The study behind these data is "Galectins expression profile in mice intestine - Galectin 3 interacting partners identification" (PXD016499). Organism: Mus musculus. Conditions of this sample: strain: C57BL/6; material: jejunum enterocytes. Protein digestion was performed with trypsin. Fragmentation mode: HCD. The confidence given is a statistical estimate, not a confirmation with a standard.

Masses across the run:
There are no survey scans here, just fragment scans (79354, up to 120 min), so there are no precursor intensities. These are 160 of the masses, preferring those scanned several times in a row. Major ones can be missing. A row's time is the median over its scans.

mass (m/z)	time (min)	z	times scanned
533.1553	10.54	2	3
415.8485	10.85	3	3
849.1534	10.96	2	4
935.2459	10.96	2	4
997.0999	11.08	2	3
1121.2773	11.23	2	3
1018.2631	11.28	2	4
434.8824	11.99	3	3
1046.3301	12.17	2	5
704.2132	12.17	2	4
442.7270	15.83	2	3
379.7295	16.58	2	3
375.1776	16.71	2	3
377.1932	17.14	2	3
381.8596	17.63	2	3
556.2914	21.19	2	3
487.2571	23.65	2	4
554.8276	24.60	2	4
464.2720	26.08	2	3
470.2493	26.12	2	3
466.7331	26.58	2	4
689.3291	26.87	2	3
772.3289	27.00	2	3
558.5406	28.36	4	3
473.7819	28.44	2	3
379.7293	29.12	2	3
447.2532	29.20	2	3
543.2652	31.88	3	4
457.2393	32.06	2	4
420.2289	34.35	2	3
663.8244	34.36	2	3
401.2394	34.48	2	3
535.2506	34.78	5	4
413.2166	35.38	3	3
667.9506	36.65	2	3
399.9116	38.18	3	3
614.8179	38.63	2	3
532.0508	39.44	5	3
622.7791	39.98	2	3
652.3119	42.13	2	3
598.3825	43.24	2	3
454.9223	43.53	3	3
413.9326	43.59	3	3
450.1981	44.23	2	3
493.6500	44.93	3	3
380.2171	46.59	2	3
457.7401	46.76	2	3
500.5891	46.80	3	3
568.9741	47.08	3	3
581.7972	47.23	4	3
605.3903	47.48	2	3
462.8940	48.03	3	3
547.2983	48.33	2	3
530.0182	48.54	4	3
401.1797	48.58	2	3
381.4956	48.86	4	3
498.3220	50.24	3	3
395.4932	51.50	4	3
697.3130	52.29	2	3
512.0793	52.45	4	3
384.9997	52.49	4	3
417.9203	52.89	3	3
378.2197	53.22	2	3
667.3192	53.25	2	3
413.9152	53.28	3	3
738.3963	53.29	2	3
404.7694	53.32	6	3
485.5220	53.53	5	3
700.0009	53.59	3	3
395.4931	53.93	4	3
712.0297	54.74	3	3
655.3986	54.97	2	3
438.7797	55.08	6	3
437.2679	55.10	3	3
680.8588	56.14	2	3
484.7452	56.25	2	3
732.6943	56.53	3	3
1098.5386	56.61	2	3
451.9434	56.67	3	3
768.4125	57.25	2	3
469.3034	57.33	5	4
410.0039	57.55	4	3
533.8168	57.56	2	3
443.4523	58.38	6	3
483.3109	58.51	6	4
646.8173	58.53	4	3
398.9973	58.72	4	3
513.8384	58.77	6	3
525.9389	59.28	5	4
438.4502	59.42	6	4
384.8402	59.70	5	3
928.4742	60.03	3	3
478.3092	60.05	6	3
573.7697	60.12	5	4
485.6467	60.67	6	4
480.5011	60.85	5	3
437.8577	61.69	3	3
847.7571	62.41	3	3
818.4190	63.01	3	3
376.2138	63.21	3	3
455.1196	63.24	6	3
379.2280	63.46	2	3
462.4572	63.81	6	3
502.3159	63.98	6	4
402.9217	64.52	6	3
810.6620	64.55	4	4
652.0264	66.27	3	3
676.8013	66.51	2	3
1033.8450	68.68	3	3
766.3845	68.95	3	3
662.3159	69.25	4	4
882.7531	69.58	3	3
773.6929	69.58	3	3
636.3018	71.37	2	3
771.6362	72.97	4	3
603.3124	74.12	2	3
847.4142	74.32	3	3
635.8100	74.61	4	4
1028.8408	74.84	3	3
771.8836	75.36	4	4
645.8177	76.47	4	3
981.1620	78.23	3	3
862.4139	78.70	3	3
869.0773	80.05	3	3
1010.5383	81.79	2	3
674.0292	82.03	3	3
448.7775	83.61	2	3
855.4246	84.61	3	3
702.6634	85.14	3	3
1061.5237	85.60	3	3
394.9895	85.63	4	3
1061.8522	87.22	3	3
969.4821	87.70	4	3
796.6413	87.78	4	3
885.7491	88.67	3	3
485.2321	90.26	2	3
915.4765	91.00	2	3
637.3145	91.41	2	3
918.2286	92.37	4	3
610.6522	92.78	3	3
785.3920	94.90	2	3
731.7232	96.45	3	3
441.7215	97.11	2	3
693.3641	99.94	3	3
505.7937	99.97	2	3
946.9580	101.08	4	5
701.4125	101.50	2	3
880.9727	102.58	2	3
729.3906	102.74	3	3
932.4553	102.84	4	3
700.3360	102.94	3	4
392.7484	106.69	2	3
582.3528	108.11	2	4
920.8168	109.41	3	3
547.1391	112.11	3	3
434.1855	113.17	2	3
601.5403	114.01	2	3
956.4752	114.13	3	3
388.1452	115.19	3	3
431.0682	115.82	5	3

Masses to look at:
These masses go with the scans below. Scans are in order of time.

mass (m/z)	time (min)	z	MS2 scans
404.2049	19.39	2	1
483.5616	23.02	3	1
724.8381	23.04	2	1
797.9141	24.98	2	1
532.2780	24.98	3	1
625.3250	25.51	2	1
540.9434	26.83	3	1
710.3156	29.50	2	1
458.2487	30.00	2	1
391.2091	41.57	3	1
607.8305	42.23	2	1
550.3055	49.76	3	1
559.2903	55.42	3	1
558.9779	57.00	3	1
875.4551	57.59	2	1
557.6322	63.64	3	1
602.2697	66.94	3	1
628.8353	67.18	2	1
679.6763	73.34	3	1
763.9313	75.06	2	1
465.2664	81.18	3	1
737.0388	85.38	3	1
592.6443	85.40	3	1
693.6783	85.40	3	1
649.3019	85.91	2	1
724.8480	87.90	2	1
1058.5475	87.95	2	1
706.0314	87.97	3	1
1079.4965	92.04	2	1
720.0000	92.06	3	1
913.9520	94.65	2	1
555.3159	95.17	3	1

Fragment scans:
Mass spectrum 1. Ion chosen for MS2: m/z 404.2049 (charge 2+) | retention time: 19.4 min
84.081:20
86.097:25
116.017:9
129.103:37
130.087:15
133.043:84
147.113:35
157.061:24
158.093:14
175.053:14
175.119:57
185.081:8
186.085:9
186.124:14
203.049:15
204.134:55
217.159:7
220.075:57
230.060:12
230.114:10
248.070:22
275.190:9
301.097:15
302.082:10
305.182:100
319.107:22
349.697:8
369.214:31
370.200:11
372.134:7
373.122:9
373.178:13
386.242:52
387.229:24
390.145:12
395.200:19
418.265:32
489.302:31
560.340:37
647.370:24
Candidate sequences:
1. C(cam)SAAITGK (almost certain, 99%)
Explained peaks:
84.081:20 (immonium K-NH3)
86.097:25 (immonium L/I)
116.017:9 (unassigned)
129.103:37 (y1-H2O)
130.087:15 (y1-NH3)
133.043:84 (a1)
147.113:35 (y1)
157.061:24 (unassigned)
158.093:14 (unassigned)
175.053:14 (unassigned)
175.119:57 (unassigned)
185.081:8 (unassigned)
186.085:9 (unassigned)
186.124:14 (y2-H2O)
203.049:15 (unassigned)
204.134:55 (y2)
217.159:7 (unassigned)
220.075:57 (a2)
230.060:12 (b2-H2O)
230.114:10 (internal SAA)
248.070:22 (b2)
275.190:9 (unassigned)
301.097:15 (b3-H2O)
302.082:10 (unassigned)
305.182:100 (y3)
319.107:22 (b3)
349.697:8 (unassigned)
369.214:31 (unassigned)
370.200:11 (unassigned)
372.134:7 (b4-H2O)
373.122:9 (unassigned)
373.178:13 (unassigned)
386.242:52 (unassigned)
387.229:24 (unassigned)
390.145:12 (b4)
395.200:19 (parent-H2O++)
418.265:32 (y4)
489.302:31 (y5)
560.340:37 (y6)
647.370:24 (y7)

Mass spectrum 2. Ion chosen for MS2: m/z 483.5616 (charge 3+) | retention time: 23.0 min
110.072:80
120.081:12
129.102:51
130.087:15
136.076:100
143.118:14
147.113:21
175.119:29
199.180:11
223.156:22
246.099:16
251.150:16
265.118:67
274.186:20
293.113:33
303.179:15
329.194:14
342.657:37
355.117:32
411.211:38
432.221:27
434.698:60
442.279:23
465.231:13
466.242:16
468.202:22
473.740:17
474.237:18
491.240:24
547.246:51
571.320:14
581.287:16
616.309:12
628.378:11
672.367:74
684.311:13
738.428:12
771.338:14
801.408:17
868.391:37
Candidate sequences:
1. GC(cam)HILPSHDEGAR (almost certain, 99%)
Explained peaks:
110.072:80 (immonium H)
120.081:12 (unassigned)
129.102:51 (unassigned)
130.087:15 (unassigned)
136.076:100 (unassigned)
143.118:14 (unassigned)
147.113:21 (unassigned)
175.119:29 (y1)
199.180:11 (unassigned)
223.156:22 (internal HI-CO)
246.099:16 (unassigned)
251.150:16 (internal HI)
265.118:67 (unassigned)
274.186:20 (unassigned)
293.113:33 (unassigned)
303.179:15 (y3)
329.194:14 (unassigned)
342.657:37 (y6++)
355.117:32 (b3)
411.211:38 (y11+++)
432.221:27 (y4)
434.698:60 (y8++)
442.279:23 (unassigned)
465.231:13 (unassigned)
466.242:16 (unassigned)
468.202:22 (b4)
473.740:17 (unassigned)
474.237:18 (unassigned)
491.240:24 (y9++)
547.246:51 (y5)
571.320:14 (unassigned)
581.287:16 (b5)
616.309:12 (y11++)
628.378:11 (unassigned)
672.367:74 (unassigned)
684.311:13 (y6)
738.428:12 (unassigned)
771.338:14 (y7)
801.408:17 (unassigned)
868.391:37 (y8)

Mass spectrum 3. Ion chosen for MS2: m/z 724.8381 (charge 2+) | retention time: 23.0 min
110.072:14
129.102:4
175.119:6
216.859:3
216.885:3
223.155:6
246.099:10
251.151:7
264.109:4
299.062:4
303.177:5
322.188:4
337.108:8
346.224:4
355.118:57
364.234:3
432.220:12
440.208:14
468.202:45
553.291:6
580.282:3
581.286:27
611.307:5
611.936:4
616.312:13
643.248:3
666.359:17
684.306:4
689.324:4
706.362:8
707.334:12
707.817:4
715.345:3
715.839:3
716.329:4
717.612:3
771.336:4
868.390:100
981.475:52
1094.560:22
The same neutral mass as scan 2, at another charge and at about the same time. The peaks in common include scan 2's b5, y1, y3, y4, y6, y7, y8 and y11++.
Candidate sequences:
1. GC(cam)HILPSHDEGAR (almost certain, 99%)
Explained peaks:
110.072:14 (immonium H)
129.102:4 (unassigned)
175.119:6 (y1)
216.859:3 (unassigned)
216.885:3 (unassigned)
223.155:6 (internal HI-CO)
246.099:10 (unassigned)
251.151:7 (internal HI)
264.109:4 (unassigned)
299.062:4 (unassigned)
303.177:5 (y3)
322.188:4 (unassigned)
337.108:8 (b3-H2O)
346.224:4 (unassigned)
355.118:57 (b3)
364.234:3 (internal HIL)
432.220:12 (y4)
440.208:14 (a4)
468.202:45 (b4)
553.291:6 (a5)
580.282:3 (unassigned)
581.286:27 (b5)
611.307:5 (unassigned)
611.936:4 (unassigned)
616.312:13 (y11++)
643.248:3 (unassigned)
666.359:17 (unassigned)
684.306:4 (y6)
689.324:4 (unassigned)
706.362:8 (unassigned)
707.334:12 (unassigned)
707.817:4 (unassigned)
715.345:3 (unassigned)
715.839:3 (parent-H2O++)
716.329:4 (parent-NH3++)
717.612:3 (unassigned)
771.336:4 (y7)
868.390:100 (y8)
981.475:52 (y9)
1094.560:22 (y10)

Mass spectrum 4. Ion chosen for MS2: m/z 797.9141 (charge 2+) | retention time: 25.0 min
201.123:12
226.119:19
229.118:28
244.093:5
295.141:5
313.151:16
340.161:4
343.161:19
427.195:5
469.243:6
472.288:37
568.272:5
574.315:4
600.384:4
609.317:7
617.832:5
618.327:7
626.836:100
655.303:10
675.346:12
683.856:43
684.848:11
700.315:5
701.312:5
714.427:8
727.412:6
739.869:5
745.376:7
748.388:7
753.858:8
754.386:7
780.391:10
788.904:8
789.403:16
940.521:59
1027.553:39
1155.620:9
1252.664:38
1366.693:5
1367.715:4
Candidate sequences:
1. VENPQSPENKPLRS (almost certain, 99%)
Explained peaks:
201.123:12 (a2)
226.119:19 (internal PQ)
229.118:28 (b2)
244.093:5 (internal EN)
295.141:5 (internal PQS-H2O)
313.151:16 (internal PQS)
340.161:4 (internal NPQ)
343.161:19 (b3)
427.195:5 (internal NPQS)
469.243:6 (internal PENK)
472.288:37 (y4)
568.272:5 (b5)
574.315:4 (unassigned)
600.384:4 (y5)
609.317:7 (unassigned)
617.832:5 (y11-H2O++)
618.327:7 (y11-NH3++)
626.836:100 (y11++)
655.303:10 (b6)
675.346:12 (y12-NH3++)
683.856:43 (y12++)
684.848:11 (unassigned)
700.315:5 (unassigned)
701.312:5 (unassigned)
714.427:8 (y6)
727.412:6 (unassigned)
739.869:5 (y13-NH3++)
745.376:7 (unassigned)
748.388:7 (unassigned)
753.858:8 (unassigned)
754.386:7 (unassigned)
780.391:10 (unassigned)
788.904:8 (parent-H2O++)
789.403:16 (parent-NH3++)
940.521:59 (y8)
1027.553:39 (y9)
1155.620:9 (y10)
1252.664:38 (y11)
1366.693:5 (unassigned)
1367.715:4 (unassigned)

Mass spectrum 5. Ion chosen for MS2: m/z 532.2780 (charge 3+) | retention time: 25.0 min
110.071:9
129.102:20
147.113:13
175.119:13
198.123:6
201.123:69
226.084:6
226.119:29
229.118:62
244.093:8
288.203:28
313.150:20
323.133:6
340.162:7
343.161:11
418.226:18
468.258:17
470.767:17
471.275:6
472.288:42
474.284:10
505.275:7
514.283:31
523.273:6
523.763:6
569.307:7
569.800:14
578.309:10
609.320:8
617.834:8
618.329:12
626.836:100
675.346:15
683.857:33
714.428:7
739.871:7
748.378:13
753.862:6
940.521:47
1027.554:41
The same neutral mass as scan 4, in a different charge state and at about the same time. Shared peaks include that scan's b2, b3, y4, y6, y8, y9, y11++ and y12++.
Candidate sequences:
1. VENPQSPENKPLRS (almost certain, 99%)
Explained peaks:
110.071:9 (unassigned)
129.102:20 (unassigned)
147.113:13 (unassigned)
175.119:13 (unassigned)
198.123:6 (internal PQ-CO)
201.123:69 (a2)
226.084:6 (internal EN-H2O)
226.119:29 (internal PQ)
229.118:62 (b2)
244.093:8 (internal EN)
288.203:28 (unassigned)
313.150:20 (internal PQS)
323.133:6 (unassigned)
340.162:7 (internal NPQ)
343.161:11 (b3)
418.226:18 (y11+++)
468.258:17 (unassigned)
470.767:17 (y8++)
471.275:6 (unassigned)
472.288:42 (y4)
474.284:10 (unassigned)
505.275:7 (y9-H2O++)
514.283:31 (y9++)
523.273:6 (unassigned)
523.763:6 (unassigned)
569.307:7 (y10-H2O++)
569.800:14 (y10-NH3++)
578.309:10 (y10++)
609.320:8 (unassigned)
617.834:8 (y11-H2O++)
618.329:12 (y11-NH3++)
626.836:100 (y11++)
675.346:15 (y12-NH3++)
683.857:33 (y12++)
714.428:7 (y6)
739.871:7 (y13-NH3++)
748.378:13 (y13++)
753.862:6 (unassigned)
940.521:47 (y8)
1027.554:41 (y9)

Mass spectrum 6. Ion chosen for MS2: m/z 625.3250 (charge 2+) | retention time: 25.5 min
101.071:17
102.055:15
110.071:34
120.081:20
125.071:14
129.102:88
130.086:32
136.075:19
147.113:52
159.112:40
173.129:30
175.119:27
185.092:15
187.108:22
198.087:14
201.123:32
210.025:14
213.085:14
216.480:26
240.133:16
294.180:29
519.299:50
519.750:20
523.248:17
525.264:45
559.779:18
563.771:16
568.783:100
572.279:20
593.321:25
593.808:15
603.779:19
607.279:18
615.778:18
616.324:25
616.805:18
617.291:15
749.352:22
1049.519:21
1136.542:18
Candidate sequences:
1. ISGSEKEPQFK (almost certain, 99%)
Explained peaks:
101.071:17 (immonium Q)
102.055:15 (immonium E)
110.071:34 (unassigned)
120.081:20 (immonium F)
125.071:14 (unassigned)
129.102:88 (y1-H2O)
130.086:32 (y1-NH3)
136.075:19 (unassigned)
147.113:52 (y1)
159.112:40 (unassigned)
173.129:30 (a2)
175.119:27 (unassigned)
185.092:15 (unassigned)
187.108:22 (unassigned)
198.087:14 (unassigned)
201.123:32 (b2)
210.025:14 (unassigned)
213.085:14 (unassigned)
216.480:26 (unassigned)
240.133:16 (b3-H2O)
294.180:29 (y2)
519.299:50 (y4)
519.750:20 (unassigned)
523.248:17 (unassigned)
525.264:45 (y9++)
559.779:18 (y10-H2O++)
563.771:16 (unassigned)
568.783:100 (y10++)
572.279:20 (unassigned)
593.321:25 (unassigned)
593.808:15 (unassigned)
603.779:19 (unassigned)
607.279:18 (unassigned)
615.778:18 (unassigned)
616.324:25 (parent-H2O++)
616.805:18 (parent-NH3++)
617.291:15 (unassigned)
749.352:22 (unassigned)
1049.519:21 (y9)
1136.542:18 (y10)

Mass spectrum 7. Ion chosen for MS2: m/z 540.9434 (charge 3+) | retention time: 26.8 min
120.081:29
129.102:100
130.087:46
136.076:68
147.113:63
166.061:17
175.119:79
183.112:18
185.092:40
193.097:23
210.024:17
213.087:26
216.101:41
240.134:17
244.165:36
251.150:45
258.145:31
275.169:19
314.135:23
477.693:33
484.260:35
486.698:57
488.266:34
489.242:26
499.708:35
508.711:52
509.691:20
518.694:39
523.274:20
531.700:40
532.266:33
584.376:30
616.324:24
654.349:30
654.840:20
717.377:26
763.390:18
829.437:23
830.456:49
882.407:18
Candidate sequences:
1. (+26)-EGTYQGHHTPIVQK (less likely, 35%)
Explained peaks:
120.081:29 (unassigned)
129.102:100 (y1-H2O)
130.087:46 (y1-NH3)
136.076:68 (immonium Y)
147.113:63 (y1)
166.061:17 (unassigned)
175.119:79 (unassigned)
183.112:18 (unassigned)
185.092:40 (a2)
193.097:23 (unassigned)
210.024:17 (unassigned)
213.087:26 (b2)
216.101:41 (unassigned)
240.134:17 (unassigned)
244.165:36 (y4++)
251.150:45 (unassigned)
258.145:31 (y2-NH3)
275.169:19 (y2)
314.135:23 (b3)
477.693:33 (unassigned)
484.260:35 (unassigned)
486.698:57 (unassigned)
488.266:34 (unassigned)
489.242:26 (unassigned)
499.708:35 (unassigned)
508.711:52 (unassigned)
509.691:20 (unassigned)
518.694:39 (unassigned)
523.274:20 (unassigned)
531.700:40 (unassigned)
532.266:33 (unassigned)
584.376:30 (y5)
616.324:24 (unassigned)
654.349:30 (y11++)
654.840:20 (unassigned)
717.377:26 (unassigned)
763.390:18 (unassigned)
829.437:23 (unassigned)
830.456:49 (unassigned)
882.407:18 (unassigned)

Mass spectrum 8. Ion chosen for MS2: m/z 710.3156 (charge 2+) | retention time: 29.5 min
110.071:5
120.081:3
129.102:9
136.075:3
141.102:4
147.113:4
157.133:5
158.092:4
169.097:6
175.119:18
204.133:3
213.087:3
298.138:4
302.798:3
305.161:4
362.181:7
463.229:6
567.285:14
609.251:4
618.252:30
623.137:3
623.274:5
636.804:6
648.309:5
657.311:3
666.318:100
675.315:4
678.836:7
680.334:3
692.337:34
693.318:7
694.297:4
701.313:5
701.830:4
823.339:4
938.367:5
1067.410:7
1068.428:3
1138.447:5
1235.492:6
Candidate sequences:
1. ALPAEDEESSESR (almost certain, 99%)
Explained peaks:
110.071:5 (unassigned)
120.081:3 (unassigned)
129.102:9 (unassigned)
136.075:3 (unassigned)
141.102:4 (unassigned)
147.113:4 (unassigned)
157.133:5 (a2)
158.092:4 (y1-NH3)
169.097:6 (unassigned)
175.119:18 (y1)
204.133:3 (unassigned)
213.087:3 (unassigned)
298.138:4 (internal PAE)
302.798:3 (unassigned)
305.161:4 (unassigned)
362.181:7 (unassigned)
463.229:6 (unassigned)
567.285:14 (unassigned)
609.251:4 (y11-H2O++)
618.252:30 (y11++)
623.137:3 (unassigned)
623.274:5 (unassigned)
636.804:6 (unassigned)
648.309:5 (unassigned)
657.311:3 (unassigned)
666.318:100 (unassigned)
675.315:4 (unassigned)
678.836:7 (unassigned)
680.334:3 (unassigned)
692.337:34 (unassigned)
693.318:7 (unassigned)
694.297:4 (y6)
701.313:5 (parent-H2O++)
701.830:4 (unassigned)
823.339:4 (y7)
938.367:5 (y8)
1067.410:7 (y9)
1068.428:3 (unassigned)
1138.447:5 (y10)
1235.492:6 (y11)

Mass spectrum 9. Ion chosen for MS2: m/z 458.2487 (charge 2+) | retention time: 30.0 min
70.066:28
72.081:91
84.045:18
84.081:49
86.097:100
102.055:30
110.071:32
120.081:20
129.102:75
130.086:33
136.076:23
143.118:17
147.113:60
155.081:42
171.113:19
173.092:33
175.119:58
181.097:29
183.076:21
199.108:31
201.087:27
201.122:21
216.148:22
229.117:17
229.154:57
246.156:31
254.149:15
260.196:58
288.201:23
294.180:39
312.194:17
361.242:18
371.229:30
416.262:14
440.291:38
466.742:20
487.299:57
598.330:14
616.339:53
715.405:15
Candidate sequences:
1. EAVEAQIR (almost certain, 99%)
Explained peaks:
70.066:28 (unassigned)
72.081:91 (immonium V)
84.045:18 (immonium E-H2O)
84.081:49 (unassigned)
86.097:100 (immonium L/I)
102.055:30 (a1)
110.071:32 (unassigned)
120.081:20 (unassigned)
129.102:75 (unassigned)
130.086:33 (unassigned)
136.076:23 (unassigned)
143.118:17 (unassigned)
147.113:60 (unassigned)
155.081:42 (unassigned)
171.113:19 (unassigned)
173.092:33 (a2)
175.119:58 (y1)
181.097:29 (unassigned)
183.076:21 (b2-H2O)
199.108:31 (unassigned)
201.087:27 (b2)
201.122:21 (unassigned)
216.148:22 (unassigned)
229.117:17 (unassigned)
229.154:57 (unassigned)
246.156:31 (unassigned)
254.149:15 (unassigned)
260.196:58 (unassigned)
288.201:23 (y2)
294.180:39 (unassigned)
312.194:17 (unassigned)
361.242:18 (unassigned)
371.229:30 (unassigned)
416.262:14 (y3)
440.291:38 (unassigned)
466.742:20 (unassigned)
487.299:57 (y4)
598.330:14 (y5-H2O)
616.339:53 (y5)
715.405:15 (y6)

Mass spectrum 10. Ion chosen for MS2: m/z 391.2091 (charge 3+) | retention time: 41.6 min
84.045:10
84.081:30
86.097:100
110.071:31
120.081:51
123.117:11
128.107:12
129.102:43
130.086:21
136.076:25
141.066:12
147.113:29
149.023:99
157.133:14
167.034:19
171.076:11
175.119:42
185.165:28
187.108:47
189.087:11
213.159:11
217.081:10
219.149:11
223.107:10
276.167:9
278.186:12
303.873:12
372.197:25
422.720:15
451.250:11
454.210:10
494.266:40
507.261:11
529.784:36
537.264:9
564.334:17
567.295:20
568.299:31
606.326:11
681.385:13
Candidate sequences:
1. DVITHVVC(cam)TK (almost certain, 99%)
Explained peaks:
84.045:10 (unassigned)
84.081:30 (immonium K-NH3)
86.097:100 (immonium L/I)
110.071:31 (immonium H)
120.081:51 (unassigned)
123.117:11 (unassigned)
128.107:12 (unassigned)
129.102:43 (y1-H2O)
130.086:21 (y1-NH3)
136.076:25 (unassigned)
141.066:12 (unassigned)
147.113:29 (y1)
149.023:99 (unassigned)
157.133:14 (unassigned)
167.034:19 (unassigned)
171.076:11 (unassigned)
175.119:42 (unassigned)
185.165:28 (unassigned)
187.108:47 (a2)
189.087:11 (unassigned)
213.159:11 (unassigned)
217.081:10 (unassigned)
219.149:11 (unassigned)
223.107:10 (unassigned)
276.167:9 (unassigned)
278.186:12 (unassigned)
303.873:12 (unassigned)
372.197:25 (y6++)
422.720:15 (y7++)
451.250:11 (unassigned)
454.210:10 (unassigned)
494.266:40 (unassigned)
507.261:11 (y4)
529.784:36 (unassigned)
537.264:9 (unassigned)
564.334:17 (unassigned)
567.295:20 (unassigned)
568.299:31 (unassigned)
606.326:11 (y5)
681.385:13 (unassigned)

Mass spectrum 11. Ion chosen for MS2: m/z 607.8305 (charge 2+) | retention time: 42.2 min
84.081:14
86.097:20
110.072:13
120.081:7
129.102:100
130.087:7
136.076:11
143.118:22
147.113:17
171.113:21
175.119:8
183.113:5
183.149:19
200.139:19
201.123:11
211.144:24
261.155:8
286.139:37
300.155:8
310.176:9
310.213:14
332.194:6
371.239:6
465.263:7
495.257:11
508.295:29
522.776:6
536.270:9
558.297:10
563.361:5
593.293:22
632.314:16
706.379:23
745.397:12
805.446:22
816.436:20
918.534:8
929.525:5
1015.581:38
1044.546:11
Candidate sequences:
1. VADIALHYANK (almost certain, 99%)
Explained peaks:
84.081:14 (immonium K-NH3)
86.097:20 (immonium L/I)
110.072:13 (immonium H)
120.081:7 (unassigned)
129.102:100 (y1-H2O)
130.087:7 (y1-NH3)
136.076:11 (immonium Y)
143.118:22 (a2)
147.113:17 (y1)
171.113:21 (b2)
175.119:8 (unassigned)
183.113:5 (unassigned)
183.149:19 (unassigned)
200.139:19 (unassigned)
201.123:11 (unassigned)
211.144:24 (unassigned)
261.155:8 (y2)
286.139:37 (b3)
300.155:8 (internal ADI)
310.176:9 (unassigned)
310.213:14 (unassigned)
332.194:6 (y3)
371.239:6 (unassigned)
465.263:7 (y8++)
495.257:11 (y4)
508.295:29 (unassigned)
522.776:6 (y9++)
536.270:9 (unassigned)
558.297:10 (y10++)
563.361:5 (unassigned)
593.293:22 (unassigned)
632.314:16 (y5)
706.379:23 (unassigned)
745.397:12 (y6)
805.446:22 (unassigned)
816.436:20 (y7)
918.534:8 (unassigned)
929.525:5 (y8)
1015.581:38 (unassigned)
1044.546:11 (y9)
Probable co-eluting peptide: AKPLVLGPEYK (2+), giving 200.139 b2; 310.176 y2; 536.270 y4; 593.293 y5; 706.379 y6; 805.446 y7; 918.534 y8; 1015.581 y9

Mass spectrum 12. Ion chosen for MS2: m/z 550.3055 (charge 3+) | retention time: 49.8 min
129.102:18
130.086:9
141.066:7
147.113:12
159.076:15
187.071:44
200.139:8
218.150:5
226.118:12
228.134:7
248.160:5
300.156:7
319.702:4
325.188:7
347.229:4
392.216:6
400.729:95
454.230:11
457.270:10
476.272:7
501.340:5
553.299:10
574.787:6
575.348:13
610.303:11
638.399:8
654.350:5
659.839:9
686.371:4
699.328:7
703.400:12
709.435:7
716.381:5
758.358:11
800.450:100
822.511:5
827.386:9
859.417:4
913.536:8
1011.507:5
Candidate sequences:
1. KGPEDTAQLAHAVLAK (almost certain, 99%)
Explained peaks:
129.102:18 (y1-H2O)
130.086:9 (y1-NH3)
141.066:7 (unassigned)
147.113:12 (y1)
159.076:15 (unassigned)
187.071:44 (unassigned)
200.139:8 (y2-H2O)
218.150:5 (y2)
226.118:12 (unassigned)
228.134:7 (unassigned)
248.160:5 (unassigned)
300.156:7 (unassigned)
319.702:4 (y6++)
325.188:7 (unassigned)
347.229:4 (unassigned)
392.216:6 (unassigned)
400.729:95 (unassigned)
454.230:11 (unassigned)
457.270:10 (unassigned)
476.272:7 (unassigned)
501.340:5 (y5)
553.299:10 (unassigned)
574.787:6 (b11++)
575.348:13 (unassigned)
610.303:11 (b12++)
638.399:8 (y6)
654.350:5 (unassigned)
659.839:9 (b13++)
686.371:4 (unassigned)
699.328:7 (b7)
703.400:12 (unassigned)
709.435:7 (y7)
716.381:5 (b14++)
758.358:11 (unassigned)
800.450:100 (unassigned)
822.511:5 (y8)
827.386:9 (b8)
859.417:4 (unassigned)
913.536:8 (unassigned)
1011.507:5 (b10)

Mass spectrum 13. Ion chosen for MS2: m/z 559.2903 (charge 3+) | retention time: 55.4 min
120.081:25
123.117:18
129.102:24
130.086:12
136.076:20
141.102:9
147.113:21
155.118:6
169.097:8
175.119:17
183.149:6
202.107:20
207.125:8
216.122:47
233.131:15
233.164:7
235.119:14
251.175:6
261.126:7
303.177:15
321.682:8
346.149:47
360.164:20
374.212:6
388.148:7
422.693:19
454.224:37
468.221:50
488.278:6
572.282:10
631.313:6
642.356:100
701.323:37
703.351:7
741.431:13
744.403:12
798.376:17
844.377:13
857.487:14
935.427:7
Candidate sequences:
1. (ac)-RFPEEPHVPLEQR (more likely than not, 75%)
Explained peaks:
120.081:25 (immonium F)
123.117:18 (unassigned)
129.102:24 (unassigned)
130.086:12 (unassigned)
136.076:20 (unassigned)
141.102:9 (unassigned)
147.113:21 (unassigned)
155.118:6 (unassigned)
169.097:8 (unassigned)
175.119:17 (y1)
183.149:6 (unassigned)
202.107:20 (unassigned)
207.125:8 (internal PH-CO)
216.122:47 (unassigned)
233.131:15 (unassigned)
233.164:7 (unassigned)
235.119:14 (internal PH)
251.175:6 (unassigned)
261.126:7 (unassigned)
303.177:15 (y2)
321.682:8 (y5++)
346.149:47 (unassigned)
360.164:20 (unassigned)
374.212:6 (unassigned)
388.148:7 (unassigned)
422.693:19 (unassigned)
454.224:37 (unassigned)
468.221:50 (b7++)
488.278:6 (unassigned)
572.282:10 (b4)
631.313:6 (unassigned)
642.356:100 (y5)
701.323:37 (b5)
703.351:7 (unassigned)
741.431:13 (y6)
744.403:12 (unassigned)
798.376:17 (b6)
844.377:13 (unassigned)
857.487:14 (unassigned)
935.427:7 (b7)

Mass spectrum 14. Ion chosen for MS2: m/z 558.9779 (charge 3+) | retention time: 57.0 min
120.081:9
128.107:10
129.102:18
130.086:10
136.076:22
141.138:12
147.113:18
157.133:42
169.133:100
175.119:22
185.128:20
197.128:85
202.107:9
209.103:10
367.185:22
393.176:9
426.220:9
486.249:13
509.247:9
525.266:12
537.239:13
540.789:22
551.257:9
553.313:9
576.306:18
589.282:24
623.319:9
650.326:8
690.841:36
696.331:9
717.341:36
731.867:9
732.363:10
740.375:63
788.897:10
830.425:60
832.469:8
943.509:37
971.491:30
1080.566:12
Candidate sequences: no reliable match

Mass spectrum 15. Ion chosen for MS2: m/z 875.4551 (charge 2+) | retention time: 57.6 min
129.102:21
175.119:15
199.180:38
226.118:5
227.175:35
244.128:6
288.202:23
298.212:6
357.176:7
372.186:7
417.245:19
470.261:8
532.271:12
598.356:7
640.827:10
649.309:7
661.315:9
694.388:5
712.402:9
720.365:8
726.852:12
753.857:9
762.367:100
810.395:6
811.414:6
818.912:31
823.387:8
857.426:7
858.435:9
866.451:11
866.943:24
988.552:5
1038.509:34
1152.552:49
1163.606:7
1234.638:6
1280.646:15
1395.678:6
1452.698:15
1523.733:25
Candidate sequences:
1. ILAGDKNYITEDELR (almost certain, 99%)
Explained peaks:
129.102:21 (unassigned)
175.119:15 (y1)
199.180:38 (a2)
226.118:5 (unassigned)
227.175:35 (b2)
244.128:6 (internal DK)
288.202:23 (y2)
298.212:6 (b3)
357.176:7 (internal LAGD)
372.186:7 (internal AGDK)
417.245:19 (y3)
470.261:8 (b5)
532.271:12 (y4)
598.356:7 (b6)
640.827:10 (y10++)
649.309:7 (unassigned)
661.315:9 (y5)
694.388:5 (b7-H2O)
712.402:9 (b7)
720.365:8 (unassigned)
726.852:12 (y12++)
753.857:9 (y13-NH3++)
762.367:100 (y6)
810.395:6 (y14-NH3++)
811.414:6 (unassigned)
818.912:31 (y14++)
823.387:8 (unassigned)
857.426:7 (unassigned)
858.435:9 (b8-NH3)
866.451:11 (parent-H2O++)
866.943:24 (parent-NH3++)
988.552:5 (b9)
1038.509:34 (y8)
1152.552:49 (y9)
1163.606:7 (unassigned)
1234.638:6 (unassigned)
1280.646:15 (y10)
1395.678:6 (y11)
1452.698:15 (y12)
1523.733:25 (y13)

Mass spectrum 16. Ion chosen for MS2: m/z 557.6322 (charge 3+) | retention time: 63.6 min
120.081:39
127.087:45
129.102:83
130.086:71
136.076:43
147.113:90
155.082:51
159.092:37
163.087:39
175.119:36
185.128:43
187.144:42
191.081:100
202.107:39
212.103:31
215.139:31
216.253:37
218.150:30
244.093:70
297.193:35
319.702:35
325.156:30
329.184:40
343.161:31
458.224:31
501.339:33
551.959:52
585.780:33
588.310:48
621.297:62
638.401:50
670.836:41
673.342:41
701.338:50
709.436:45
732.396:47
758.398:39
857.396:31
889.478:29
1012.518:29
Candidate sequences:
1. KGPEDTAQLAHAVLAK + a sodium ion in place of a proton (+21.982 Da) (site open) (about even, 40%)
Explained peaks:
120.081:39 (unassigned)
127.087:45 (unassigned)
129.102:83 (y1-H2O)
130.086:71 (y1-NH3)
136.076:43 (unassigned)
147.113:90 (y1)
155.082:51 (unassigned)
159.092:37 (unassigned)
163.087:39 (unassigned)
175.119:36 (unassigned)
185.128:43 (unassigned)
187.144:42 (unassigned)
191.081:100 (unassigned)
202.107:39 (unassigned)
212.103:31 (unassigned)
215.139:31 (unassigned)
216.253:37 (unassigned)
218.150:30 (y2)
244.093:70 (unassigned)
297.193:35 (unassigned)
319.702:35 (y6++)
325.156:30 (unassigned)
329.184:40 (unassigned)
343.161:31 (unassigned)
458.224:31 (unassigned)
501.339:33 (y5)
551.959:52 (parent-NH3+++)
585.780:33 (b11++)
588.310:48 (unassigned)
621.297:62 (b12++)
638.401:50 (y6)
670.836:41 (b13++)
673.342:41 (unassigned)
701.338:50 (unassigned)
709.436:45 (y7)
732.396:47 (unassigned)
758.398:39 (unassigned)
857.396:31 (unassigned)
889.478:29 (unassigned)
1012.518:29 (unassigned)

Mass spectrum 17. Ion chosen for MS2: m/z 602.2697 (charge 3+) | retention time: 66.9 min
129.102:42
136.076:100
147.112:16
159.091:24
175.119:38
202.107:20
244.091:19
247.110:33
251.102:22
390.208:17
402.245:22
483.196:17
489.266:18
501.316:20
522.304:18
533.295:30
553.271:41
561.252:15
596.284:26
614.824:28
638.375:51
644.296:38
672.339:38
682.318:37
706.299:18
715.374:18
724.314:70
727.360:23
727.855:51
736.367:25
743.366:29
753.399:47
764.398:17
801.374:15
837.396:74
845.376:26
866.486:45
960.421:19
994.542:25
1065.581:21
Candidate sequences:
1. (ac)-FAQHGTFEYEYSQR (less likely, 30%)
Explained peaks:
129.102:42 (unassigned)
136.076:100 (immonium Y)
147.112:16 (unassigned)
159.091:24 (unassigned)
175.119:38 (y1)
202.107:20 (unassigned)
244.091:19 (unassigned)
247.110:33 (unassigned)
251.102:22 (unassigned)
390.208:17 (y3)
402.245:22 (unassigned)
483.196:17 (unassigned)
489.266:18 (unassigned)
501.316:20 (unassigned)
522.304:18 (unassigned)
533.295:30 (unassigned)
553.271:41 (y4)
561.252:15 (y8++)
596.284:26 (unassigned)
614.824:28 (unassigned)
638.375:51 (unassigned)
644.296:38 (unassigned)
672.339:38 (unassigned)
682.318:37 (y5)
706.299:18 (unassigned)
715.374:18 (unassigned)
724.314:70 (unassigned)
727.360:23 (unassigned)
727.855:51 (unassigned)
736.367:25 (unassigned)
743.366:29 (unassigned)
753.399:47 (unassigned)
764.398:17 (unassigned)
801.374:15 (unassigned)
837.396:74 (unassigned)
845.376:26 (y6)
866.486:45 (unassigned)
960.421:19 (b8)
994.542:25 (unassigned)
1065.581:21 (unassigned)

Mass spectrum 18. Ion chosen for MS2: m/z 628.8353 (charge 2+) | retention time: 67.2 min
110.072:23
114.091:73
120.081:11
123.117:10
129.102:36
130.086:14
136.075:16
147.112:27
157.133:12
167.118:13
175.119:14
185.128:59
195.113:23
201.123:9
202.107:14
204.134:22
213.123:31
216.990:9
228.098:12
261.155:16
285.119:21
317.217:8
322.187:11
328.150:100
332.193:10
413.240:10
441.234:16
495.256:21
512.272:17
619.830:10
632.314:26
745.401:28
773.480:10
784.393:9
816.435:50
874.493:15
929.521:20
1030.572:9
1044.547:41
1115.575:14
Against scan 11, this peptide measures about 42.01 Da heavier. Shared peaks include that scan's y2, y3, y4, y5, y6, y7, y8 and y9. Moved by the same mass: scan 11's b2 to 213.123, b3 to 328.150.
Candidate sequences:
1. (ac)-VADIALHYANK (highly likely, 90%)
Explained peaks:
110.072:23 (immonium H)
114.091:73 (a1)
120.081:11 (unassigned)
123.117:10 (unassigned)
129.102:36 (y1-H2O)
130.086:14 (y1-NH3)
136.075:16 (immonium Y)
147.112:27 (y1)
157.133:12 (unassigned)
167.118:13 (unassigned)
175.119:14 (unassigned)
185.128:59 (a2)
195.113:23 (b2-H2O)
201.123:9 (unassigned)
202.107:14 (unassigned)
204.134:22 (unassigned)
213.123:31 (b2)
216.990:9 (unassigned)
228.098:12 (unassigned)
261.155:16 (y2)
285.119:21 (unassigned)
317.217:8 (unassigned)
322.187:11 (internal ALH)
328.150:100 (b3)
332.193:10 (y3)
413.240:10 (a4)
441.234:16 (b4)
495.256:21 (y4)
512.272:17 (b5)
619.830:10 (parent-H2O++)
632.314:26 (y5)
745.401:28 (y6)
773.480:10 (unassigned)
784.393:9 (unassigned)
816.435:50 (y7)
874.493:15 (unassigned)
929.521:20 (y8)
1030.572:9 (unassigned)
1044.547:41 (y9)
1115.575:14 (y10)

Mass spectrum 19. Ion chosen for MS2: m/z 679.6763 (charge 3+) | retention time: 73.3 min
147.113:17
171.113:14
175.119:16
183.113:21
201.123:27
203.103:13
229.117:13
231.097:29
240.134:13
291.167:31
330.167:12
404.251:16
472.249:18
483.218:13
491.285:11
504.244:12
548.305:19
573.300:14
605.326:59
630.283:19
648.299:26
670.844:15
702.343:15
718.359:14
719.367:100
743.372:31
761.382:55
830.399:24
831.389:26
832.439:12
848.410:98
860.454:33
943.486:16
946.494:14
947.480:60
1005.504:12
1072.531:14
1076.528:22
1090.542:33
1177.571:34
Candidate sequences:
1. EKGADFLVTEVENGGSLGSK (almost certain, 99%)
Explained peaks:
147.113:17 (y1)
171.113:14 (internal LG)
175.119:16 (unassigned)
183.113:21 (internal VT-H2O)
201.123:27 (internal VT)
203.103:13 (internal TE-CO)
229.117:13 (internal EV)
231.097:29 (internal TE)
240.134:13 (b2-H2O)
291.167:31 (y3)
330.167:12 (internal VTE)
404.251:16 (y4)
472.249:18 (b9-H2O++)
483.218:13 (b5-H2O)
491.285:11 (y5)
504.244:12 (unassigned)
548.305:19 (y6)
573.300:14 (unassigned)
605.326:59 (y7)
630.283:19 (b6-H2O)
648.299:26 (b6)
670.844:15 (unassigned)
702.343:15 (y8-NH3)
718.359:14 (unassigned)
719.367:100 (y8)
743.372:31 (b7-H2O)
761.382:55 (b7)
830.399:24 (y9-H2O)
831.389:26 (y9-NH3)
832.439:12 (unassigned)
848.410:98 (y9)
860.454:33 (b8)
943.486:16 (b9-H2O)
946.494:14 (unassigned)
947.480:60 (y10)
1005.504:12 (unassigned)
1072.531:14 (b10-H2O)
1076.528:22 (y11)
1090.542:33 (b10)
1177.571:34 (y12)

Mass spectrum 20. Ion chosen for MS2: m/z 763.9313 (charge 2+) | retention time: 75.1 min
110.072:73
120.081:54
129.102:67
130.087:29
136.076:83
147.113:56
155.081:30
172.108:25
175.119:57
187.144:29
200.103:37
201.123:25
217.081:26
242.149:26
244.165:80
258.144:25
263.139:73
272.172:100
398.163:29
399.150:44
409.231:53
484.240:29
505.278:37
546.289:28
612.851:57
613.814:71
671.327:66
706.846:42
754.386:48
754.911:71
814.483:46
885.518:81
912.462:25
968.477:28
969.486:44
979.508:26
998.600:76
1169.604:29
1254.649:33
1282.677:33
Candidate sequences:
1. QASEILAAQNLLQK (highly likely, 90%)
Explained peaks:
110.072:73 (unassigned)
120.081:54 (unassigned)
129.102:67 (y1-H2O)
130.087:29 (y1-NH3)
136.076:83 (unassigned)
147.113:56 (y1)
155.081:30 (unassigned)
172.108:25 (a2)
175.119:57 (unassigned)
187.144:29 (unassigned)
200.103:37 (b2)
201.123:25 (unassigned)
217.081:26 (unassigned)
242.149:26 (unassigned)
244.165:80 (unassigned)
258.144:25 (y2-NH3)
263.139:73 (unassigned)
272.172:100 (unassigned)
398.163:29 (b4-H2O)
399.150:44 (b4-NH3)
409.231:53 (unassigned)
484.240:29 (unassigned)
505.278:37 (unassigned)
546.289:28 (unassigned)
612.851:57 (unassigned)
613.814:71 (unassigned)
671.327:66 (unassigned)
706.846:42 (unassigned)
754.386:48 (unassigned)
754.911:71 (unassigned)
814.483:46 (y7)
885.518:81 (y8)
912.462:25 (unassigned)
968.477:28 (unassigned)
969.486:44 (unassigned)
979.508:26 (unassigned)
998.600:76 (y9)
1169.604:29 (unassigned)
1254.649:33 (unassigned)
1282.677:33 (unassigned)

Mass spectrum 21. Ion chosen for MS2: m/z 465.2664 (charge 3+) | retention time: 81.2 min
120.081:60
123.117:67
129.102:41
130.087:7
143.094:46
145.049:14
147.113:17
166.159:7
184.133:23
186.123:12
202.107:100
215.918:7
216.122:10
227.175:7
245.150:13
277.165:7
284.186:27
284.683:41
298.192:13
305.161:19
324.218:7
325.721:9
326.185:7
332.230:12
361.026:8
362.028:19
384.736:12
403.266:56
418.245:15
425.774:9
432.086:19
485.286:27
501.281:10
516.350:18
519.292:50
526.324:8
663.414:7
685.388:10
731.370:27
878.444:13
Candidate sequences: no reliable match

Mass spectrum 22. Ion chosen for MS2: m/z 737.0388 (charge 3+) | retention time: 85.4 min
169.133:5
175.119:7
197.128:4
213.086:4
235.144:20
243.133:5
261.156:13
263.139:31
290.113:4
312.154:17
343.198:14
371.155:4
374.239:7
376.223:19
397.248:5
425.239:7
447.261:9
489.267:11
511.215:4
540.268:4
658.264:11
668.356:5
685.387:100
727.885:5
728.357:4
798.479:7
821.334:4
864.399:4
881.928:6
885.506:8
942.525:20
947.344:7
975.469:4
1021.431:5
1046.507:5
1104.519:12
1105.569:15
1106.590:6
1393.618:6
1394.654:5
Candidate sequences:
1. VYLAPDGTSAEYGSIPVDINK (almost certain, 99%)
Explained peaks:
169.133:5 (internal PV-CO)
175.119:7 (unassigned)
197.128:4 (internal PV)
213.086:4 (internal PD)
235.144:20 (a2)
243.133:5 (unassigned)
261.156:13 (y2)
263.139:31 (b2)
290.113:4 (unassigned)
312.154:17 (internal PVD)
343.198:14 (y6++)
371.155:4 (internal PDGT)
374.239:7 (y3)
376.223:19 (b3)
397.248:5 (internal SIPV)
425.239:7 (internal IPVD)
447.261:9 (b4)
489.267:11 (y4)
511.215:4 (unassigned)
540.268:4 (unassigned)
658.264:11 (unassigned)
668.356:5 (y6-NH3)
685.387:100 (y6)
727.885:5 (unassigned)
728.357:4 (unassigned)
798.479:7 (y7)
821.334:4 (unassigned)
864.399:4 (unassigned)
881.928:6 (y17++)
885.506:8 (y8)
942.525:20 (y9)
947.344:7 (unassigned)
975.469:4 (b10)
1021.431:5 (unassigned)
1046.507:5 (y20-H2O++)
1104.519:12 (b11)
1105.569:15 (unassigned)
1106.590:6 (unassigned)
1393.618:6 (b14-H2O)
1394.654:5 (unassigned)

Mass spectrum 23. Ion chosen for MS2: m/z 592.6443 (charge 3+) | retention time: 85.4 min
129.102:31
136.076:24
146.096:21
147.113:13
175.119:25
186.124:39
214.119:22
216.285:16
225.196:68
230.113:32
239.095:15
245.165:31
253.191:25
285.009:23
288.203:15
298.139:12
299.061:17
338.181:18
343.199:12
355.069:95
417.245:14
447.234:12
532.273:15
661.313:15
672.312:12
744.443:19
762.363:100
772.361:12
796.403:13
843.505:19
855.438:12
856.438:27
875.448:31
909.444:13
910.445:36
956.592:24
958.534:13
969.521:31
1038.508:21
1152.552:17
Compared with scan 15, the neutral mass is about 26.02 Da heavier. Shared peaks include scan 15's y1, y2, y3, y4, y5, y6, y8 and y9. Moved by the same mass: scan 15's b2 to 253.191.
Candidate sequences:
1. (+26)-ILAGDKNYITEDELR (highly likely, 85%)
Explained peaks:
129.102:31 (unassigned)
136.076:24 (immonium Y)
146.096:21 (unassigned)
147.113:13 (unassigned)
175.119:25 (y1)
186.124:39 (unassigned)
214.119:22 (unassigned)
216.285:16 (unassigned)
225.196:68 (a2)
230.113:32 (unassigned)
239.095:15 (unassigned)
245.165:31 (unassigned)
253.191:25 (b2)
285.009:23 (unassigned)
288.203:15 (y2)
298.139:12 (unassigned)
299.061:17 (unassigned)
338.181:18 (unassigned)
343.199:12 (unassigned)
355.069:95 (unassigned)
417.245:14 (y3)
447.234:12 (unassigned)
532.273:15 (y4)
661.313:15 (y5)
672.312:12 (unassigned)
744.443:19 (unassigned)
762.363:100 (y6)
772.361:12 (unassigned)
796.403:13 (unassigned)
843.505:19 (unassigned)
855.438:12 (unassigned)
856.438:27 (unassigned)
875.448:31 (y7)
909.444:13 (unassigned)
910.445:36 (unassigned)
956.592:24 (unassigned)
958.534:13 (unassigned)
969.521:31 (unassigned)
1038.508:21 (y8)
1152.552:17 (y9)

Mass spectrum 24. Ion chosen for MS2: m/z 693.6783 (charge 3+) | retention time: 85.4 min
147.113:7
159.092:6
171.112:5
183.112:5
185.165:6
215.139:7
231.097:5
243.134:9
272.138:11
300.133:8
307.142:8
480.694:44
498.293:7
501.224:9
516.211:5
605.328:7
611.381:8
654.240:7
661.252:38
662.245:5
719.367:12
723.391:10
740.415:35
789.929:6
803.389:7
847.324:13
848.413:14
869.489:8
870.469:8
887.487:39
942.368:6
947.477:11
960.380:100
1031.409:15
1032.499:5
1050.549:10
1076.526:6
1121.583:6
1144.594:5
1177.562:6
Candidate sequences:
1. (ac)-EKGADFLVTEVENGGSLGSK (less likely, 25%)
Explained peaks:
147.113:7 (y1)
159.092:6 (unassigned)
171.112:5 (unassigned)
183.112:5 (unassigned)
185.165:6 (unassigned)
215.139:7 (unassigned)
231.097:5 (unassigned)
243.134:9 (unassigned)
272.138:11 (unassigned)
300.133:8 (unassigned)
307.142:8 (unassigned)
480.694:44 (unassigned)
498.293:7 (unassigned)
501.224:9 (unassigned)
516.211:5 (unassigned)
605.328:7 (y7)
611.381:8 (unassigned)
654.240:7 (unassigned)
661.252:38 (unassigned)
662.245:5 (unassigned)
719.367:12 (y8)
723.391:10 (unassigned)
740.415:35 (unassigned)
789.929:6 (unassigned)
803.389:7 (b7)
847.324:13 (unassigned)
848.413:14 (y9)
869.489:8 (unassigned)
870.469:8 (unassigned)
887.487:39 (unassigned)
942.368:6 (unassigned)
947.477:11 (y10)
960.380:100 (unassigned)
1031.409:15 (unassigned)
1032.499:5 (unassigned)
1050.549:10 (unassigned)
1076.526:6 (y11)
1121.583:6 (unassigned)
1144.594:5 (unassigned)
1177.562:6 (y12)

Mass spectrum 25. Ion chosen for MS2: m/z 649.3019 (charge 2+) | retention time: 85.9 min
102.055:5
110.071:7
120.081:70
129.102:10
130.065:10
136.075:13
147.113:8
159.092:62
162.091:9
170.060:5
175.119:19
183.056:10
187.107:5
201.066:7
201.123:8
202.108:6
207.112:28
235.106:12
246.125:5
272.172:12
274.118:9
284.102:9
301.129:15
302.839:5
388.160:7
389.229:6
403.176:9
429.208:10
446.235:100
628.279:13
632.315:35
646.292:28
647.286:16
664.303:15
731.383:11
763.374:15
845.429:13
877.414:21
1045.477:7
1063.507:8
Candidate sequences:
1. FSWNVW(diox)PSSR (highly likely, 85%)
Explained peaks:
102.055:5 (unassigned)
110.071:7 (unassigned)
120.081:70 (immonium F)
129.102:10 (unassigned)
130.065:10 (unassigned)
136.075:13 (unassigned)
147.113:8 (unassigned)
159.092:62 (immonium W)
162.091:9 (unassigned)
170.060:5 (unassigned)
175.119:19 (y1)
183.056:10 (unassigned)
187.107:5 (unassigned)
201.066:7 (unassigned)
201.123:8 (unassigned)
202.108:6 (unassigned)
207.112:28 (a2)
235.106:12 (b2)
246.125:5 (internal SW-CO)
272.172:12 (unassigned)
274.118:9 (internal SW)
284.102:9 (unassigned)
301.129:15 (internal WN)
302.839:5 (unassigned)
388.160:7 (internal SWN)
389.229:6 (unassigned)
403.176:9 (b3-H2O)
429.208:10 (y4-NH3)
446.235:100 (y4)
628.279:13 (unassigned)
632.315:35 (unassigned)
646.292:28 (y5-H2O)
647.286:16 (y5-NH3)
664.303:15 (y5)
731.383:11 (unassigned)
763.374:15 (y6)
845.429:13 (unassigned)
877.414:21 (y7)
1045.477:7 (y8-H2O)
1063.507:8 (y8)

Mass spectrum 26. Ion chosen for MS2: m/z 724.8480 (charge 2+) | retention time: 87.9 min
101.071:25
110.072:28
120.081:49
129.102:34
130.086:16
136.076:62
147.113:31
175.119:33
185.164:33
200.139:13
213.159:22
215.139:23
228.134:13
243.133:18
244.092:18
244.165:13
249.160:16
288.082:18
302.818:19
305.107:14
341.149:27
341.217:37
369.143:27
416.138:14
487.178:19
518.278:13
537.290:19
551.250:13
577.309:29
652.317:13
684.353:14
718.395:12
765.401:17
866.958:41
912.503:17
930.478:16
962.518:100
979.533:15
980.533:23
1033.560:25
Candidate sequences:
1. DGDQAPFSLLEEK (almost certain, 99%)
Explained peaks:
101.071:25 (immonium Q)
110.072:28 (unassigned)
120.081:49 (immonium F)
129.102:34 (y1-H2O)
130.086:16 (y1-NH3)
136.076:62 (unassigned)
147.113:31 (y1)
175.119:33 (unassigned)
185.164:33 (unassigned)
200.139:13 (unassigned)
213.159:22 (unassigned)
215.139:23 (unassigned)
228.134:13 (unassigned)
243.133:18 (unassigned)
244.092:18 (unassigned)
244.165:13 (unassigned)
249.160:16 (unassigned)
288.082:18 (b3)
302.818:19 (unassigned)
305.107:14 (unassigned)
341.149:27 (unassigned)
341.217:37 (unassigned)
369.143:27 (unassigned)
416.138:14 (b4)
487.178:19 (b5)
518.278:13 (y4)
537.290:19 (unassigned)
551.250:13 (unassigned)
577.309:29 (unassigned)
652.317:13 (unassigned)
684.353:14 (unassigned)
718.395:12 (y6)
765.401:17 (unassigned)
866.958:41 (unassigned)
912.503:17 (unassigned)
930.478:16 (unassigned)
962.518:100 (y8)
979.533:15 (unassigned)
980.533:23 (unassigned)
1033.560:25 (y9)

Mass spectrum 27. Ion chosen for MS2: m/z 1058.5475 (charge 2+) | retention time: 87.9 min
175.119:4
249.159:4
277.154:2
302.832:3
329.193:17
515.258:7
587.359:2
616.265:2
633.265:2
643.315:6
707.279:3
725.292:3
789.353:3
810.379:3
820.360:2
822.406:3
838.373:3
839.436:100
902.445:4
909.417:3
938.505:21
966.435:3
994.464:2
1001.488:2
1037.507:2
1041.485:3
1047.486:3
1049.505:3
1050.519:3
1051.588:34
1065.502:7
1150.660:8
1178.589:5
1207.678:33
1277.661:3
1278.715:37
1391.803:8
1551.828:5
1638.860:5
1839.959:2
Candidate sequences:
1. YLGGSSC(cam)IAGVLVPVQGEPGR (almost certain, 99%)
Explained peaks:
175.119:4 (y1)
249.159:4 (a2)
277.154:2 (b2)
302.832:3 (unassigned)
329.193:17 (y3)
515.258:7 (y5)
587.359:2 (unassigned)
616.265:2 (unassigned)
633.265:2 (unassigned)
643.315:6 (y6)
707.279:3 (b7-H2O)
725.292:3 (b7)
789.353:3 (unassigned)
810.379:3 (a8)
820.360:2 (b8-H2O)
822.406:3 (y8-NH3)
838.373:3 (b8)
839.436:100 (y8)
902.445:4 (unassigned)
909.417:3 (b9)
938.505:21 (y9)
966.435:3 (b10)
994.464:2 (unassigned)
1001.488:2 (unassigned)
1037.507:2 (a11)
1041.485:3 (unassigned)
1047.486:3 (b11-H2O)
1049.505:3 (unassigned)
1050.519:3 (unassigned)
1051.588:34 (y10)
1065.502:7 (b11)
1150.660:8 (y11)
1178.589:5 (b12)
1207.678:33 (y12)
1277.661:3 (b13)
1278.715:37 (y13)
1391.803:8 (y14)
1551.828:5 (y15)
1638.860:5 (y16)
1839.959:2 (unassigned)

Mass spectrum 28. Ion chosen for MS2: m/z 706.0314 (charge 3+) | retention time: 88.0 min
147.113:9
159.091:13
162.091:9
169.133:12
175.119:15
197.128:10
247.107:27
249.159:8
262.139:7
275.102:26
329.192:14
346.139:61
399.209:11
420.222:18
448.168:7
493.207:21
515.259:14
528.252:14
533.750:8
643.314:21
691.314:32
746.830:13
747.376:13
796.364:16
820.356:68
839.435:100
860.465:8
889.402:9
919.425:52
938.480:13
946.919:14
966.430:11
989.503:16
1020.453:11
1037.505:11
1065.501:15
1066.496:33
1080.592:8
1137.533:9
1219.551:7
Same neutral mass as scan 27, at another charge and at about the same time. Recurring here: scan 27's b10, b11, y1, y3, y5, y6 and y8.
Candidate sequences:
1. YLGGSSC(cam)IAGVLVPVQGEPGR (highly likely, 90%)
Explained peaks:
147.113:9 (unassigned)
159.091:13 (unassigned)
162.091:9 (unassigned)
169.133:12 (unassigned)
175.119:15 (y1)
197.128:10 (unassigned)
247.107:27 (unassigned)
249.159:8 (a2)
262.139:7 (unassigned)
275.102:26 (unassigned)
329.192:14 (y3)
346.139:61 (unassigned)
399.209:11 (unassigned)
420.222:18 (y8++)
448.168:7 (unassigned)
493.207:21 (unassigned)
515.259:14 (y5)
528.252:14 (unassigned)
533.750:8 (unassigned)
643.314:21 (y6)
691.314:32 (unassigned)
746.830:13 (unassigned)
747.376:13 (unassigned)
796.364:16 (unassigned)
820.356:68 (b8-H2O)
839.435:100 (y8)
860.465:8 (unassigned)
889.402:9 (unassigned)
919.425:52 (unassigned)
938.480:13 (unassigned)
946.919:14 (unassigned)
966.430:11 (b10)
989.503:16 (unassigned)
1020.453:11 (unassigned)
1037.505:11 (a11)
1065.501:15 (b11)
1066.496:33 (unassigned)
1080.592:8 (unassigned)
1137.533:9 (unassigned)
1219.551:7 (unassigned)

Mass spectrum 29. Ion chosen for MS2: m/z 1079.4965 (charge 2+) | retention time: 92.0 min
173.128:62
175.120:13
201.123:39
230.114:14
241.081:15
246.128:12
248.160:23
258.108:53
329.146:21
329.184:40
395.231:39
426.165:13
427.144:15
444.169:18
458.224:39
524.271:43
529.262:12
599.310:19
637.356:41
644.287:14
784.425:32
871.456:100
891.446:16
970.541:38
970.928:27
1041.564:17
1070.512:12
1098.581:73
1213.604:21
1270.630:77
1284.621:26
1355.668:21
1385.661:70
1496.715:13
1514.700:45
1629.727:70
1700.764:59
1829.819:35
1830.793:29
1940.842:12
Candidate sequences:
1. TVQEADEDGDGAVSFLEFTK (almost certain, 99%)
Explained peaks:
173.128:62 (a2)
175.120:13 (unassigned)
201.123:39 (b2)
230.114:14 (internal QE-CO)
241.081:15 (unassigned)
246.128:12 (unassigned)
248.160:23 (y2)
258.108:53 (internal QE)
329.146:21 (internal QEA)
329.184:40 (b3)
395.231:39 (y3)
426.165:13 (unassigned)
427.144:15 (unassigned)
444.169:18 (internal QEAD)
458.224:39 (b4)
524.271:43 (y4)
529.262:12 (b5)
599.310:19 (unassigned)
637.356:41 (y5)
644.287:14 (b6)
784.425:32 (y6)
871.456:100 (y7)
891.446:16 (unassigned)
970.541:38 (unassigned)
970.928:27 (y18-NH3++)
1041.564:17 (y9)
1070.512:12 (unassigned)
1098.581:73 (y10)
1213.604:21 (y11)
1270.630:77 (y12)
1284.621:26 (unassigned)
1355.668:21 (unassigned)
1385.661:70 (y13)
1496.715:13 (unassigned)
1514.700:45 (y14)
1629.727:70 (y15)
1700.764:59 (y16)
1829.819:35 (y17)
1830.793:29 (unassigned)
1940.842:12 (y18-NH3)

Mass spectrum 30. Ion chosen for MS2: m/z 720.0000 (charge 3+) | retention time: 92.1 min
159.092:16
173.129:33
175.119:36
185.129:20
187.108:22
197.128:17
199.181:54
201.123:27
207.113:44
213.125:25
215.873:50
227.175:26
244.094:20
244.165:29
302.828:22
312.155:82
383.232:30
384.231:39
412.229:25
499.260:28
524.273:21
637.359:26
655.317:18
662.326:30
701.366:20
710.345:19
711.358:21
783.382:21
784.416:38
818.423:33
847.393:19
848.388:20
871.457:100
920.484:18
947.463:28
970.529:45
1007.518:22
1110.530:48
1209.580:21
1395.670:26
The same neutral mass as scan 29, at another charge and at about the same time. Recurring here: that scan's b2, y4, y5, y6 and y7.
Candidate sequences:
1. TVQEADEDGDGAVSFLEFTK (highly likely, 90%)
Explained peaks:
159.092:16 (unassigned)
173.129:33 (a2)
175.119:36 (unassigned)
185.129:20 (unassigned)
187.108:22 (unassigned)
197.128:17 (unassigned)
199.181:54 (unassigned)
201.123:27 (b2)
207.113:44 (unassigned)
213.125:25 (unassigned)
215.873:50 (unassigned)
227.175:26 (unassigned)
244.094:20 (internal DGA)
244.165:29 (unassigned)
302.828:22 (unassigned)
312.155:82 (b3-NH3)
383.232:30 (unassigned)
384.231:39 (unassigned)
412.229:25 (unassigned)
499.260:28 (unassigned)
524.273:21 (y4)
637.359:26 (y5)
655.317:18 (unassigned)
662.326:30 (unassigned)
701.366:20 (unassigned)
710.345:19 (unassigned)
711.358:21 (unassigned)
783.382:21 (unassigned)
784.416:38 (y6)
818.423:33 (unassigned)
847.393:19 (unassigned)
848.388:20 (unassigned)
871.457:100 (y7)
920.484:18 (unassigned)
947.463:28 (unassigned)
970.529:45 (y8)
1007.518:22 (unassigned)
1110.530:48 (unassigned)
1209.580:21 (unassigned)
1395.670:26 (unassigned)

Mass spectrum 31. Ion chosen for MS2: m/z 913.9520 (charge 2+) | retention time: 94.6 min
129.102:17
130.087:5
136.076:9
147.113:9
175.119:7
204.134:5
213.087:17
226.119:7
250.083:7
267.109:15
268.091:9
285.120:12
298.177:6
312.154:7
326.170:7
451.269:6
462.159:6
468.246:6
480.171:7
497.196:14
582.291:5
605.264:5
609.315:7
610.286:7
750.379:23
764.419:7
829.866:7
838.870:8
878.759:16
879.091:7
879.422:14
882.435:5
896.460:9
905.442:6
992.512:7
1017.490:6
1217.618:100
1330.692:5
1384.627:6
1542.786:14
Candidate sequences:
1. (ac)-QNPDIPQLEPSDYLR (highly likely, 85%)
Explained peaks:
129.102:17 (unassigned)
130.087:5 (unassigned)
136.076:9 (immonium Y)
147.113:9 (unassigned)
175.119:7 (y1)
204.134:5 (unassigned)
213.087:17 (internal PD)
226.119:7 (internal PQ)
250.083:7 (unassigned)
267.109:15 (b2-H2O)
268.091:9 (b2-NH3)
285.120:12 (b2)
298.177:6 (unassigned)
312.154:7 (unassigned)
326.170:7 (internal PDI)
451.269:6 (y3)
462.159:6 (unassigned)
468.246:6 (internal PQLE)
480.171:7 (b4-NH3)
497.196:14 (b4)
582.291:5 (a5)
605.264:5 (unassigned)
609.315:7 (y10++)
610.286:7 (b5)
750.379:23 (y6)
764.419:7 (unassigned)
829.866:7 (unassigned)
838.870:8 (unassigned)
878.759:16 (unassigned)
879.091:7 (unassigned)
879.422:14 (y7)
882.435:5 (unassigned)
896.460:9 (unassigned)
905.442:6 (parent-NH3++)
992.512:7 (y8)
1017.490:6 (unassigned)
1217.618:100 (y10)
1330.692:5 (y11)
1384.627:6 (unassigned)
1542.786:14 (y13)

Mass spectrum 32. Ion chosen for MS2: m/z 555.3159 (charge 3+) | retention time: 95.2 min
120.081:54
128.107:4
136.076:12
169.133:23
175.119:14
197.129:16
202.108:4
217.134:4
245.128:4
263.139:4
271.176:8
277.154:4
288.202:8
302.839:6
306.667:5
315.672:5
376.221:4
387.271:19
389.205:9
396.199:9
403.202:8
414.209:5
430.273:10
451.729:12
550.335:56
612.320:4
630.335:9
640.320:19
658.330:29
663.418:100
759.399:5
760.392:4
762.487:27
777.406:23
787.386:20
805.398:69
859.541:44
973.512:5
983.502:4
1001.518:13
Candidate sequences:
1. EQRPFFPVLYVIR (almost certain, 99%)
Explained peaks:
120.081:54 (immonium F)
128.107:4 (unassigned)
136.076:12 (immonium Y)
169.133:23 (internal PV-CO)
175.119:14 (y1)
197.129:16 (internal PV)
202.108:4 (unassigned)
217.134:4 (internal PF-CO)
245.128:4 (internal PF)
263.139:4 (internal YV)
271.176:8 (y2-NH3)
277.154:4 (internal LY)
288.202:8 (y2)
302.839:6 (unassigned)
306.667:5 (unassigned)
315.672:5 (unassigned)
376.221:4 (internal VLY)
387.271:19 (y3)
389.205:9 (unassigned)
396.199:9 (b3-H2O)
403.202:8 (b6++)
414.209:5 (b3)
430.273:10 (y7++)
451.729:12 (b7++)
550.335:56 (y4)
612.320:4 (unassigned)
630.335:9 (b10-H2O++)
640.320:19 (b5-H2O)
658.330:29 (b5)
663.418:100 (y5)
759.399:5 (unassigned)
760.392:4 (unassigned)
762.487:27 (y6)
777.406:23 (a6)
787.386:20 (b6-H2O)
805.398:69 (b6)
859.541:44 (y7)
973.512:5 (unassigned)
983.502:4 (b8-H2O)
1001.518:13 (b8)

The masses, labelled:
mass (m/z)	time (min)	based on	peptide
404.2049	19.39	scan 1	C(cam)SAAITGK
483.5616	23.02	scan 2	GC(cam)HILPSHDEGAR
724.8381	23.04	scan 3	GC(cam)HILPSHDEGAR
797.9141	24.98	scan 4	VENPQSPENKPLRS
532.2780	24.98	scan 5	VENPQSPENKPLRS
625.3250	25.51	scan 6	ISGSEKEPQFK
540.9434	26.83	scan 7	(+26)-EGTYQGHHTPIVQK (only a guess)
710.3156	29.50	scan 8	ALPAEDEESSESR
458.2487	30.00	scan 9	EAVEAQIR
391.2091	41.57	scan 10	DVITHVVC(cam)TK
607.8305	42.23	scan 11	VADIALHYANK
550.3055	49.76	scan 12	KGPEDTAQLAHAVLAK
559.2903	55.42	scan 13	(ac)-RFPEEPHVPLEQR (uncertain)
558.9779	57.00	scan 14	unknown
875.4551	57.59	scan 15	ILAGDKNYITEDELR
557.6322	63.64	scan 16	KGPEDTAQLAHAVLAK plus a sodium ion in place of a proton (+21.982 Da), site not determined (only a guess)
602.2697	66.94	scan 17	(ac)-FAQHGTFEYEYSQR (only a guess)
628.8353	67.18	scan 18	(ac)-VADIALHYANK
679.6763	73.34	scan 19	EKGADFLVTEVENGGSLGSK
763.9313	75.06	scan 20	QASEILAAQNLLQK
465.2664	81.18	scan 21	unknown
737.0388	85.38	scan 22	VYLAPDGTSAEYGSIPVDINK
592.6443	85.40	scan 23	(+26)-ILAGDKNYITEDELR
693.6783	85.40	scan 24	(ac)-EKGADFLVTEVENGGSLGSK (only a guess)
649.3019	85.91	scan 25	FSWNVW(diox)PSSR
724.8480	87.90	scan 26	DGDQAPFSLLEEK
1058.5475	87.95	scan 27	YLGGSSC(cam)IAGVLVPVQGEPGR
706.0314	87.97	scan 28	YLGGSSC(cam)IAGVLVPVQGEPGR
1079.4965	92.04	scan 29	TVQEADEDGDGAVSFLEFTK
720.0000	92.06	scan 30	TVQEADEDGDGAVSFLEFTK
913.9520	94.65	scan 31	(ac)-QNPDIPQLEPSDYLR
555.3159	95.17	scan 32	EQRPFFPVLYVIR